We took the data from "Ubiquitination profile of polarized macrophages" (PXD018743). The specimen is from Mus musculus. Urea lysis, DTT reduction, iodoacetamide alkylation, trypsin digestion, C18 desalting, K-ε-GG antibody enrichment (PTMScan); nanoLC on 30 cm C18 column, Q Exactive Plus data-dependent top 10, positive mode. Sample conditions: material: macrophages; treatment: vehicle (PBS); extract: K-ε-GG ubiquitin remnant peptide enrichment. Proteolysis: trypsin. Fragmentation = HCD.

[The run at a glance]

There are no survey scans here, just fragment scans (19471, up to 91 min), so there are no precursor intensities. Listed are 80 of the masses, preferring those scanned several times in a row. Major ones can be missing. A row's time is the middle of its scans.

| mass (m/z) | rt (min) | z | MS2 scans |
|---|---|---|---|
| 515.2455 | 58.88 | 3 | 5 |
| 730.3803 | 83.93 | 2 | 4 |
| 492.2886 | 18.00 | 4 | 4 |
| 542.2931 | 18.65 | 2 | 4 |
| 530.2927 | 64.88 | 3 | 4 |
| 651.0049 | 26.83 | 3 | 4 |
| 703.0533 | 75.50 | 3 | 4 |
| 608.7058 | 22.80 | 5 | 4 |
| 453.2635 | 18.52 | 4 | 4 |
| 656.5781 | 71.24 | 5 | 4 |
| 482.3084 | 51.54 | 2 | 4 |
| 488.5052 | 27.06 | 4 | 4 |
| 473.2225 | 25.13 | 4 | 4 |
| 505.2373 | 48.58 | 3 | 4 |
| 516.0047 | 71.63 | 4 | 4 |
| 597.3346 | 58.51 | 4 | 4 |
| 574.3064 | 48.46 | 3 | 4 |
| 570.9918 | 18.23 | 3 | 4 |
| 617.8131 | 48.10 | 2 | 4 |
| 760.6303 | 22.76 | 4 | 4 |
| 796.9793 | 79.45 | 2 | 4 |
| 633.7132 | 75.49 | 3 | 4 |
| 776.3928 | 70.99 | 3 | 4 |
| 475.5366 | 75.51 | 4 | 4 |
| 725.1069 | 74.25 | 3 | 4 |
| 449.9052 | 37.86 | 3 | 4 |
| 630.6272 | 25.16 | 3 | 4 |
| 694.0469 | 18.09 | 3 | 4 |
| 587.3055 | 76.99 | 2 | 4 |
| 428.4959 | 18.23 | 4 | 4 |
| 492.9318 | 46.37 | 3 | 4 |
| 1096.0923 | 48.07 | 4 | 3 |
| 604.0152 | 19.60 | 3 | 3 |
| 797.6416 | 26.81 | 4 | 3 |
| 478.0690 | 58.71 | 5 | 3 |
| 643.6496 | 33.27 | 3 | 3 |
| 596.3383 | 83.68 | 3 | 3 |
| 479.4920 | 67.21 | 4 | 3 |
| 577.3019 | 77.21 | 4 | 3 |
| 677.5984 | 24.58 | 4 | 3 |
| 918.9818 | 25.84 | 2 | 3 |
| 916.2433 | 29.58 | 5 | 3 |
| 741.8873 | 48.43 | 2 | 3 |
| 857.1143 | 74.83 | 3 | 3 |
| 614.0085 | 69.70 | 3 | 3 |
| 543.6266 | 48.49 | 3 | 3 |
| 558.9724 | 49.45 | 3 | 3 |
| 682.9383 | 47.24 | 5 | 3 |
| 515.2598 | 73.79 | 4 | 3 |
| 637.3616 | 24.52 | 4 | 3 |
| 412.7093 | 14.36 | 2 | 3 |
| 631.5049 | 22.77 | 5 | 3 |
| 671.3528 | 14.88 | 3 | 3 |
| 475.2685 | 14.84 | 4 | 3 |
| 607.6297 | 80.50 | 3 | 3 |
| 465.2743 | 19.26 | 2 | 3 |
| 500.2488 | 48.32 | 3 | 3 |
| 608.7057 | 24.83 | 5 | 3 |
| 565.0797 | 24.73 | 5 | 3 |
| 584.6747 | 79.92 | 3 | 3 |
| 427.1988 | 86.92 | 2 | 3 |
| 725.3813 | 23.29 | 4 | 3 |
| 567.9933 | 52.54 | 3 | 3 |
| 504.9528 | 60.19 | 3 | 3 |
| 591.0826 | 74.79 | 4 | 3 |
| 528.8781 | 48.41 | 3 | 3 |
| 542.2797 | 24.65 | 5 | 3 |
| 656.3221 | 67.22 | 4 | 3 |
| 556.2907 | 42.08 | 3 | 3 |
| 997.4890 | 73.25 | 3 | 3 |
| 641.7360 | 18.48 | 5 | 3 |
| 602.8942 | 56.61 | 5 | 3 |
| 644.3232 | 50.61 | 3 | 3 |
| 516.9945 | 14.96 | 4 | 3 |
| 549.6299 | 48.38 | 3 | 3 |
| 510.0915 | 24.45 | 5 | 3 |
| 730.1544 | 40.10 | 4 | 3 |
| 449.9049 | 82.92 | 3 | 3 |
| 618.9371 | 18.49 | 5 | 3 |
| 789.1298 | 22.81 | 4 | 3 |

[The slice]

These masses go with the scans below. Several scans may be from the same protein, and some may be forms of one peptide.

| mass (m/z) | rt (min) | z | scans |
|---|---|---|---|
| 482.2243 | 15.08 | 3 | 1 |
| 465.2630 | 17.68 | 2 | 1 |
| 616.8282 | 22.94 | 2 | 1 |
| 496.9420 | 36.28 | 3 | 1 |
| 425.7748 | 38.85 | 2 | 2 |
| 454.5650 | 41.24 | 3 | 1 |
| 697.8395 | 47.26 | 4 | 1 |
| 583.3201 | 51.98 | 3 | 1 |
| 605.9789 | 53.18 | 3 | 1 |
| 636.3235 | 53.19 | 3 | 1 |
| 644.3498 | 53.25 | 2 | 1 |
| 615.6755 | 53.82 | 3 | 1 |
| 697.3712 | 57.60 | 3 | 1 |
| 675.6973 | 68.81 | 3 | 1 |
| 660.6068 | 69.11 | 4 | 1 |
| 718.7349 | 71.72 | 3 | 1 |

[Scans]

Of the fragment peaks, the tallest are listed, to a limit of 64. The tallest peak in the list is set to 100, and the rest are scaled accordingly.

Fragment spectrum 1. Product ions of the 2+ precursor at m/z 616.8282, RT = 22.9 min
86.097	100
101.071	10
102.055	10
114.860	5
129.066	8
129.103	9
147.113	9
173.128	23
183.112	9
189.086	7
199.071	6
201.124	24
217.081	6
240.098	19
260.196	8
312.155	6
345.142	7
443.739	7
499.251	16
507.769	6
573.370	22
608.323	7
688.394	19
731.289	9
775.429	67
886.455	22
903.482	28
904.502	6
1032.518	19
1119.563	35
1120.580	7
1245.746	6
Putative peptide: ISEQSDAK[GG]LK (confidence 99%)
Source protein: ATP synthase F(1) complex subunit alpha, mitochondrial (Atp5f1a, Q03265)
Annotation:
ion	m/z
imm L/I	86.097
imm Q	101.071
imm E	102.055
y1-18	129.103
y1	147.113
a2	173.128
b2-18	183.112
int SE-28	189.086
int SE-18	199.071
b2	201.124
int SE	217.081
y2	260.196
b3-18	312.155
int SEQ	345.142
y7-17^2	443.739
y8-18^2	507.769
y4	573.370
y5	688.394
y6	775.429
y7-17	886.455
y7	903.482
y8	1032.518
y9	1119.563

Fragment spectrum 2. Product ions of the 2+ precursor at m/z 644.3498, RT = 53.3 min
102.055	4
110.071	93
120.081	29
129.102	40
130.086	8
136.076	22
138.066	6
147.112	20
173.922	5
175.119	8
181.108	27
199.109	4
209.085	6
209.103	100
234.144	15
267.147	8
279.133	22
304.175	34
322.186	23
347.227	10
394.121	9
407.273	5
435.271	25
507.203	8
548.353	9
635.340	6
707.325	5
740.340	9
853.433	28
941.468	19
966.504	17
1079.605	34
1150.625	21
Putative peptide: HALIIYDDLSK (confidence 99%)
Source protein: ATP synthase F(1) complex subunit alpha, mitochondrial (Atp5f1a, Q03265)
Annotation:
ion	m/z
imm H	110.071
y1-18	129.102
y1-17	130.086
imm Y	136.076
y1	147.112
a2	181.108
b2	209.103
y2	234.144
b3-18	304.175
b3	322.186
y3	347.227
int YDD	394.121
a4	407.273
b4	435.271
int IYDD	507.203
b5	548.353
parent-18^2	635.340
y6	740.340
y7	853.433
b8	941.468
y8	966.504
y9	1079.605
y10	1150.625

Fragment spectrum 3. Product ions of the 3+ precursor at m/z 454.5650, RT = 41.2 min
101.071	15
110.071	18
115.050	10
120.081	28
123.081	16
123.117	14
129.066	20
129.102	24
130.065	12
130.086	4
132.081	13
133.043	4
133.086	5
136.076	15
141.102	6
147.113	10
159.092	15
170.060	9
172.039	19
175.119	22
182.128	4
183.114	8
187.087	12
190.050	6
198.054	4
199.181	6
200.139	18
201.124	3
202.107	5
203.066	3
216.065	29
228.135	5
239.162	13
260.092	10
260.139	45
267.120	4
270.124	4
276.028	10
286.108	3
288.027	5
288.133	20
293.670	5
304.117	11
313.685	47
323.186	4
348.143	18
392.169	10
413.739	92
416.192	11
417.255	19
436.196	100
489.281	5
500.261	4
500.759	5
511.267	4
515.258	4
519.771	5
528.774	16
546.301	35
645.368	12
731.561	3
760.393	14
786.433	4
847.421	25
Putative peptide: TWQVSDVEK[GG]R (confidence 99%)
Source protein: Modulator of apoptosis 1 (Moap1, Q9ERH6)
Annotation:
ion	m/z
imm Q	101.071
imm W	159.092
y1	175.119
a2	260.139
b2-18	270.124
b2	288.133
y4^2	323.186
b3	416.192
y2	417.255
b4	515.258
y8-18^2	528.774
y3	546.301
y4	645.368
y5	760.393
y6	847.421

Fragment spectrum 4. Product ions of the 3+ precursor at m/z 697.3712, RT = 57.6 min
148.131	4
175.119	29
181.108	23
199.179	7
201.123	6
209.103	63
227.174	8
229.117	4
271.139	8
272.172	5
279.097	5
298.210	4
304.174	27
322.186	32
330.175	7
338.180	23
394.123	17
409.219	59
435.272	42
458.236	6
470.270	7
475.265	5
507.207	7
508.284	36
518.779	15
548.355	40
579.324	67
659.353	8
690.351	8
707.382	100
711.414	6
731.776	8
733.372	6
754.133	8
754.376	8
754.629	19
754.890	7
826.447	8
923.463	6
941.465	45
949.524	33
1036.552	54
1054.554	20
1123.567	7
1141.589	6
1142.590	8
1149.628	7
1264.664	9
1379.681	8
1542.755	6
Relative to scan 2, this peptide measures about 802.41 Da heavier. Recurring here: scan 2's b2, b3, b4, b5 and b8. Moved by the same mass: scan 2's y1 to 949.524 (y7 here), y2 to 1036.552 (y8 here), y3 to 1149.628 (y9 here), y6 to 1542.755 (y12 here).
Putative peptide: HALIIYDDLSK[GG]QAVAYR (confidence 99%)
Source protein: ATP synthase F(1) complex subunit alpha, mitochondrial (Atp5f1a, Q03265)
Annotation:
ion	m/z
y1	175.119
a2	181.108
int LI-28	199.179
int LS	201.123
b2	209.103
int LI	227.174
int DL	229.117
int YD	279.097
int ALI	298.210
b3-18	304.174
b3	322.186
int SK[GG]	330.175
y2	338.180
int YDD	394.123
y3	409.219
b4	435.272
int SK[GG]Q	458.236
y7^2	475.265
int IYDD	507.207
y4	508.284
y8^2	518.779
b5	548.355
y5	579.324
y11^2	690.351
y6	707.382
b6	711.414
b7	826.447
b8-18	923.463
b8	941.465
y7	949.524
y8	1036.552
b9	1054.554
b10-18	1123.567
b10	1141.589
b10 M+1	1142.590
y9	1149.628
y10	1264.664
y11	1379.681
y12	1542.755

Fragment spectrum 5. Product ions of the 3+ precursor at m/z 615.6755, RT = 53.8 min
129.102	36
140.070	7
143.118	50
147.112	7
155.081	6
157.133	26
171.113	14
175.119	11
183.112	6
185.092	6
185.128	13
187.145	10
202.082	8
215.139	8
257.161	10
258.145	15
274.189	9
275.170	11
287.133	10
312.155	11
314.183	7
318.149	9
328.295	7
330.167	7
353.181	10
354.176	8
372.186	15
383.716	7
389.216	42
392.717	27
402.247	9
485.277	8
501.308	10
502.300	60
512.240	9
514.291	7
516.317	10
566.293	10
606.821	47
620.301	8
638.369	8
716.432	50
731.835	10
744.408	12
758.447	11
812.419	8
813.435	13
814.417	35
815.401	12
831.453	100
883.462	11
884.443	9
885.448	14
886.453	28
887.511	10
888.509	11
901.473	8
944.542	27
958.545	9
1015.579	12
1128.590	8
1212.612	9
Putative peptide: QTGK[GG]TSIAIDTIINQK (confidence 99%)
Source protein: ATP synthase F(1) complex subunit alpha, mitochondrial (Atp5f1a, Q03265)
Annotation:
ion	m/z
y1-18	129.102
y1	147.112
int IA-28	157.133
int IA	185.128
int TI-28	187.145
int TI	215.139
y2-18	257.161
y2-17	258.145
y2	275.170
b3	287.133
int IDT-18	312.155
int IDT	330.167
y3-17	372.186
y3	389.216
y4-17	485.277
y4	502.300
b4-17	512.240
b11-18^2	606.821
y6	716.432
b7-18	812.419
y7-18	813.435
y7-17	814.417
y7	831.453
b8-18	883.462
b8-17	884.443
b8	901.473
y8	944.542
y9	1015.579
b11-18	1212.612

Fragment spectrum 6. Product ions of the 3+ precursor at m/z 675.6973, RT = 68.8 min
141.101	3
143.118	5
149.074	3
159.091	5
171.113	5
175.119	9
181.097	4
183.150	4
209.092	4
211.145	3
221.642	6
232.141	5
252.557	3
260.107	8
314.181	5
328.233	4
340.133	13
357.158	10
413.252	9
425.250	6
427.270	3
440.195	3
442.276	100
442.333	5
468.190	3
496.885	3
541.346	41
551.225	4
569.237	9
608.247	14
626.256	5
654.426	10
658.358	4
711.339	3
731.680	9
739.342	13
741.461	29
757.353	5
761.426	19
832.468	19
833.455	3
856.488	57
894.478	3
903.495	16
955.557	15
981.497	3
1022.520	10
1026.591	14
Putative peptide: EPMQTGIK[GG]AVDSLVPIGR (confidence 80%) / EPMQTGLK[GG]AVDSLVPIGR (confidence 15%)
Leucine and isoleucine cannot be told apart here.
Source protein: ATP synthase F(1) complex subunit alpha, mitochondrial (Atp5f1a, Q03265)
Annotation under the best match:
ion	m/z
int GI-28	143.118
int GI	171.113
y1	175.119
int PI-28	183.150
b2-18	209.092
int PI	211.145
y4^2	221.642
y2	232.141
int MQ	260.107
int K[GG]A	314.181
b3-18	340.133
int PMQ	357.158
int GIK[GG]	413.252
y4-17	425.250
y4	442.276
b4-18	468.190
y5	541.346
b5-18	569.237
b6-18	626.256
y6	654.426
b7-18	739.342
y7	741.461
b7	757.353
y8	856.488
y9	955.557
y10	1026.591

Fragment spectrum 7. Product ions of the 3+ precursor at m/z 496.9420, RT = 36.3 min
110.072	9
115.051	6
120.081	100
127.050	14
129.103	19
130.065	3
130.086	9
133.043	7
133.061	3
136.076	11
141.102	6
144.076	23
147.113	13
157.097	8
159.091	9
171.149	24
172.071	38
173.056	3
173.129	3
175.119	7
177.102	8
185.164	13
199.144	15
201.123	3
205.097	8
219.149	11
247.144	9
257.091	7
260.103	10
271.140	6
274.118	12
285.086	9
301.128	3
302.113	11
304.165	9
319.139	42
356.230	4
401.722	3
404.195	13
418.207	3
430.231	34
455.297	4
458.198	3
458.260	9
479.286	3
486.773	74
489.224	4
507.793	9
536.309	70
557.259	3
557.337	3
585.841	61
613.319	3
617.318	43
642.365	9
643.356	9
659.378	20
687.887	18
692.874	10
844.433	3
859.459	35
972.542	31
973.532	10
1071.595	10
Putative peptide: NGFVVLK[GG]GRPC[Carbamidomethyl]K (confidence 99%)
Source protein: Eukaryotic translation initiation factor 5A-1 (Eif5a, P63242) (or a close relative)
Annotation:
ion	m/z
imm F	120.081
y1-18	129.103
y1-17	130.086
imm C(cam)	133.043
a2	144.076
y1	147.113
int VV-28	171.149
b2	172.071
int GF-28	177.102
int VV	199.144
int GF	205.097
int FV-28	219.149
int FV	247.144
b3-18	301.128
b3-17	302.113
int GFV	304.165
b3	319.139
int LK[GG]	356.230
y3	404.195
b4	418.207
y6^2	430.231
int VLK[GG]	455.297
y7^2	486.773
y8^2	536.309
y9^2	585.841
y5	617.318
y10^2	659.378
y11^2	687.887
y6	859.459
y7	972.542

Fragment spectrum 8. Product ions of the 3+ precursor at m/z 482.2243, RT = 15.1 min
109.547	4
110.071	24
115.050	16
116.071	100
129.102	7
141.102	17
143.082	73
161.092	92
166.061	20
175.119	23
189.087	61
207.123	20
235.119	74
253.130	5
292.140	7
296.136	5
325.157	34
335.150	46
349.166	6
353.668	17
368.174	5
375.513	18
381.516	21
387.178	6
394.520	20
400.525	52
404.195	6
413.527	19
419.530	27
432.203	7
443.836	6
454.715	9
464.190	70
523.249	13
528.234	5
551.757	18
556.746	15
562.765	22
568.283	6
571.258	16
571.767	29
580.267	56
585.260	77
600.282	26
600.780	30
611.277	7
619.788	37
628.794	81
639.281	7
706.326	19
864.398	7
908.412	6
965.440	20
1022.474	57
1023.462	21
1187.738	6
Putative peptide: no confident match

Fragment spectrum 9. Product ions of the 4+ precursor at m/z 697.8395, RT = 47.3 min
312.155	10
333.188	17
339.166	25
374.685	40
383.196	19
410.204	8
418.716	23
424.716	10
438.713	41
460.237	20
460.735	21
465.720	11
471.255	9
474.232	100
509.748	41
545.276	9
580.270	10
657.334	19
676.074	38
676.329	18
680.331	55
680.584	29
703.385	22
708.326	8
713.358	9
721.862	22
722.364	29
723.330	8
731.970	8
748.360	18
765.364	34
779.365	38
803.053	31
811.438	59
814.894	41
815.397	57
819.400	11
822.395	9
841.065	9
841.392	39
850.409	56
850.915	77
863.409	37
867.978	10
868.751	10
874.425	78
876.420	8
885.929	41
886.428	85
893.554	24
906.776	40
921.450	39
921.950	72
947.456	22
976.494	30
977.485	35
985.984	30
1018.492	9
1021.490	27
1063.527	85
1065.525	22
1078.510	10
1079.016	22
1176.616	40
Putative peptide: APVDIHDAQAAAADEHLSIC[Carbamidomethyl]K[GG]QSAR (confidence 99%)
Source protein: TGF-beta-activated kinase 1 and MAP3K7-binding protein 3 (Tab3, Q571K4)
Annotation:
ion	m/z
int PVD	312.155
y3	333.188
b7^2	374.685
b4	383.196
b8^2	410.204
b9-17^2	465.720
b9^2	474.232
b10^2	509.748
b11^2	545.276
y10^2	657.334
y5	703.385
y11^2	721.862
y11^2 M+1	722.364
b7	748.360
y12^2	779.365
y13^2	814.894
y13^2 M+1	815.397
b8	819.400
y22^3	841.065
y14^2	850.409
y14^2 M+1	850.915
y6	863.409
y15^2	885.929
y15^2 M+1	886.428
y16^2	921.450
y16^2 M+1	921.950
b9	947.456
y7	976.494
b10	1018.492
y8	1063.527
y19^2	1078.510
y19^2 M+1	1079.016
y9	1176.616

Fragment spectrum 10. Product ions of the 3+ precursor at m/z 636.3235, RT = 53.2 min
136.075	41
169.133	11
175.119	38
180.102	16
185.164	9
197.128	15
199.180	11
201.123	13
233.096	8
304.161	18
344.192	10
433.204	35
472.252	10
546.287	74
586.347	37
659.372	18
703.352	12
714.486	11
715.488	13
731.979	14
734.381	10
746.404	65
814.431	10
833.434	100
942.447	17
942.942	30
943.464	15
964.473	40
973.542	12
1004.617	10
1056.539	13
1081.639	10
Putative peptide: LQK[GG]TGTAEMSSILEER (confidence 99%)
Source protein: ATP synthase F(1) complex subunit alpha, mitochondrial (Atp5f1a, Q03265)
Annotation:
ion	m/z
y1	175.119
int SI	201.123
y2	304.161
int K[GG]T	344.192
y3	433.204
int QK[GG]T	472.252
y4	546.287
y5	659.372
y6	746.404
y7	833.434
y8	964.473

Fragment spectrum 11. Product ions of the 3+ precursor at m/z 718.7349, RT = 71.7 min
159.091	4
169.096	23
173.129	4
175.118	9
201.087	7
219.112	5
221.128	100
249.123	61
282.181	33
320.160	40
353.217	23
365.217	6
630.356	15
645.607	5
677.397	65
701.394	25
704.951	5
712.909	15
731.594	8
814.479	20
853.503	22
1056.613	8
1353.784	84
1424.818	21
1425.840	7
Putative peptide: TFAEPALAPSLK[GG]LANIVER (confidence 99%)
Source protein: E3 ubiquitin-protein ligase TRIM62 (Trim62, Q80V85)
Annotation:
ion	m/z
int PA	169.096
y1	175.118
int AE	201.087
int FA	219.112
a2	221.128
b2	249.123
int PAL	282.181
b3	320.160
int PALA	353.217
y5	630.356
y11^2	677.397
y6	701.394
y12^2	712.909
y7	814.479
y15^2	853.503
y8	1056.613
y11	1353.784
y12	1424.818

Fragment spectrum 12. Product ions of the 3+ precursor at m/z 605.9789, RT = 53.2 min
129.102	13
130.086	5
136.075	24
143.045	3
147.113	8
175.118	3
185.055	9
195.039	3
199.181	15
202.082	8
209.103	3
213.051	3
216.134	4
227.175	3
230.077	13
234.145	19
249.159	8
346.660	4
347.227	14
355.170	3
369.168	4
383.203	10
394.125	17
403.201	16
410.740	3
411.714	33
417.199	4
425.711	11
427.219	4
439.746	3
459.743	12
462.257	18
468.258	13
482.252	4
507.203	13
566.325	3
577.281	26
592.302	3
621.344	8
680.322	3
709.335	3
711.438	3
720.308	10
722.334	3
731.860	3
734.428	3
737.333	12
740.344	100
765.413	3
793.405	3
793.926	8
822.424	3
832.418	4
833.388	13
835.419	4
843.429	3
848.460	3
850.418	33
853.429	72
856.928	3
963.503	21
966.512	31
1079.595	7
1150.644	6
Against scan 2, the neutral mass is about 528.23 Da heavier. The peaks in common include that scan's y1, y2, y3, y6, y7, y8, y9 and y10. Shifted by that mass: scan 2's b2 to 737.333 (b6 here), b3 to 850.418 (b7 here), b4 to 963.503 (b8 here).
Putative peptide: DNGK[GG]HALIIYDDLSK (confidence 99%)
Source protein: ATP synthase F(1) complex subunit alpha, mitochondrial (Atp5f1a, Q03265)
Annotation:
ion	m/z
y1-18	129.102
y1-17	130.086
imm Y	136.075
y1	147.113
int LI-28	199.181
a2	202.082
int HA	209.103
b2-17	213.051
y2-18	216.134
int LI	227.175
b2	230.077
y2	234.145
y3	347.227
b6^2	369.168
int YDD	394.125
b7-17^2	417.199
b7^2	425.711
y7^2	427.219
y4	462.257
b8^2	482.252
y5	577.281
a6	709.335
b6-17	720.308
y6-18	722.334
b6	737.333
y6	740.344
y12^2	765.413
y13^2	793.926
a7	822.424
b7-17	833.388
b14^2	835.419
b7	850.418
y7	853.429
b8	963.503
y8	966.512
y9	1079.595
y10	1150.644

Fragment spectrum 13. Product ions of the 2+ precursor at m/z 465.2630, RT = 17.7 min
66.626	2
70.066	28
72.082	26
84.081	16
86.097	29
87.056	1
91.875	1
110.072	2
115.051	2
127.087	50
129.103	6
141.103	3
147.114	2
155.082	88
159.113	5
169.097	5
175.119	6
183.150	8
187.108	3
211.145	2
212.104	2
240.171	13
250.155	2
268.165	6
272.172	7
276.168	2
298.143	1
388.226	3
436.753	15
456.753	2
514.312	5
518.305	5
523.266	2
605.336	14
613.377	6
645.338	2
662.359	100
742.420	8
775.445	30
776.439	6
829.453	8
Putative peptide: GPIGSK[GG]TR (confidence 99%)
Source protein: ATP synthase F(1) complex subunit alpha, mitochondrial (Atp5f1a, Q03265)
Annotation:
ion	m/z
imm P	70.066
imm L/I	86.097
a2	127.087
b2	155.082
y1	175.119
int PI-28	183.150
int PI	211.145
a3	240.171
b3-18	250.155
b3	268.165
y2	276.168
y6^2	388.226
y7^2	436.753
parent-17^2	456.753
y3	518.305
y4	605.336
y5-17	645.338
y5	662.359
y6	775.445

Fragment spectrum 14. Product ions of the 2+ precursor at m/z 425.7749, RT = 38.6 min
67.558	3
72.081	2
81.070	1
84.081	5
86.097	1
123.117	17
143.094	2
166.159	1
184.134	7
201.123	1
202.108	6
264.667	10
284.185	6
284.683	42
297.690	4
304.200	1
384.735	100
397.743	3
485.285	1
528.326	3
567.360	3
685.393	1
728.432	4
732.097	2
Putative peptide: unknown

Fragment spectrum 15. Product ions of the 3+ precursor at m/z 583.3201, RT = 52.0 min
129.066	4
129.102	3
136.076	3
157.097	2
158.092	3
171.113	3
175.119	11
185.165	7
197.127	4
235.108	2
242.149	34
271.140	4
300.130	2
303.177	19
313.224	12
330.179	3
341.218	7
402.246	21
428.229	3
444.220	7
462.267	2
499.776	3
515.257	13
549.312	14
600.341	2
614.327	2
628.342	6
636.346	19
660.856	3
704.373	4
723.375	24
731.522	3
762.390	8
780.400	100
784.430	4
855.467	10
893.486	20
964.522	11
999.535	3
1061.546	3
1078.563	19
Putative peptide: AGLVSK[GG]NALGSSFVGAR (confidence 99%)
Source protein: ATP synthase F(1) complex subunit alpha, mitochondrial (Atp5f1a, Q03265)
Annotation:
ion	m/z
b2	129.066
int VG-28	129.102
int VG	157.097
y1-17	158.092
int GL	171.113
y1	175.119
int SF	235.108
b3	242.149
y3	303.177
a4	313.224
int SK[GG]	330.179
b4	341.218
y4	402.246
int SK[GG]N	444.220
int SK[GG]NA	515.257
y5	549.312
y6	636.346
y12^2	660.856
y13^2	704.373
y7	723.375
y8-18	762.390
y8	780.400
b7	784.430
b8	855.467
y9	893.486
y10	964.522
y11-17	1061.546
y11	1078.563

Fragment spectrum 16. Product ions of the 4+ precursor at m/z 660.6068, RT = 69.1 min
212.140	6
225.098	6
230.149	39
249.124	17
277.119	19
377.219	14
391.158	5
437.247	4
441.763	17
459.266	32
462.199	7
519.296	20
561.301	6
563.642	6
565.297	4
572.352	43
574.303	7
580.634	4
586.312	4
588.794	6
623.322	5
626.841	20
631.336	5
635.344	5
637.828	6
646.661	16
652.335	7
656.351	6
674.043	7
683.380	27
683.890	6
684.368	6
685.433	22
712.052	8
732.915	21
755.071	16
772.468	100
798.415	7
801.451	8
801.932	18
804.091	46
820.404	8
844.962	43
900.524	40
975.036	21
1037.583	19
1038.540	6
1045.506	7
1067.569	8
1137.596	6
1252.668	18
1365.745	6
Putative peptide: TKFENAFLSHVISQHQSLLGNIR (confidence 99%)
Source protein: ATP synthase F(1) complex subunit alpha, mitochondrial (Atp5f1a, Q03265)
Annotation:
ion	m/z
b2-18	212.140
int SH	225.098
b2	230.149
int FE-28	249.124
int FE	277.119
b3	377.219
int FEN	391.158
int LSHV	437.247
y8-18^2	441.763
y4	459.266
int FENA	462.199
y9^2	519.296
y15^3	563.642
y5	572.352
b15^3	580.634
b16^3	623.322
y11^2	626.841
y22^4	635.344
b11^2	637.828
b17^3	652.335
parent-17^4	656.351
y18^3	674.043
y12^2	683.380
y6	685.433
y19^3	712.052
y13^2	732.915
y20^3	755.071
y7	772.468
y14^2	801.451
y21^3	804.091
b7-18	820.404
y15^2	844.962
y8	900.524
y17^2	975.036
y9	1037.583
b9	1038.540
y19^2	1067.569
y11	1252.668
y12	1365.745

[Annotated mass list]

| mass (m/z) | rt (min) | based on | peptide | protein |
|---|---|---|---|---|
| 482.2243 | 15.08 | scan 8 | unassigned | - |
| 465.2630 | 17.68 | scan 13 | GPIGSK[GG]TR | Atp5f1a |
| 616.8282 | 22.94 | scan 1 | ISEQSDAK[GG]LK | Atp5f1a |
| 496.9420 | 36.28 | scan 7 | NGFVVLK[GG]GRPC[Carbamidomethyl]K | Eif5a (or a close relative) |
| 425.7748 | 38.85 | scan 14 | unassigned | - |
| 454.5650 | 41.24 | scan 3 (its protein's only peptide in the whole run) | TWQVSDVEK[GG]R | Moap1 (rests on one peptide) |
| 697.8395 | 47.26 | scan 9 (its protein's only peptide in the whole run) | APVDIHDAQAAAADEHLSIC[Carbamidomethyl]K[GG]QSAR | Tab3 (rests on one peptide) |
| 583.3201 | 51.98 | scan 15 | AGLVSK[GG]NALGSSFVGAR | Atp5f1a |
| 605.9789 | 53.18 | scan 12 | DNGK[GG]HALIIYDDLSK | Atp5f1a |
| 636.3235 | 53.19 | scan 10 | LQK[GG]TGTAEMSSILEER | Atp5f1a |
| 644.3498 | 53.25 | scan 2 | HALIIYDDLSK | Atp5f1a |
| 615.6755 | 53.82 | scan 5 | QTGK[GG]TSIAIDTIINQK | Atp5f1a |
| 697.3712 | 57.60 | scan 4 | HALIIYDDLSK[GG]QAVAYR | Atp5f1a |
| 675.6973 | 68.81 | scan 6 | EPMQTGIK[GG]AVDSLVPIGR (I or L uncertain) | Atp5f1a |
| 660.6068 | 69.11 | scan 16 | TKFENAFLSHVISQHQSLLGNIR | Atp5f1a |
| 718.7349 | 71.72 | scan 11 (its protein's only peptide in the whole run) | TFAEPALAPSLK[GG]LANIVER | Trim62 (rests on one peptide) |

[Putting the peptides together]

- Scans 1, 2, 4, 5, 6, 10, 12, 13, 15 and 16: 10 peptides of ATP synthase F(1) complex subunit alpha, mitochondrial (Atp5f1a, Q03265). These scans cover residues 18-34, 43-58, 162-169, 187-204, 215-230, 302-322, 505-527 and 532-541 of its 553 residues.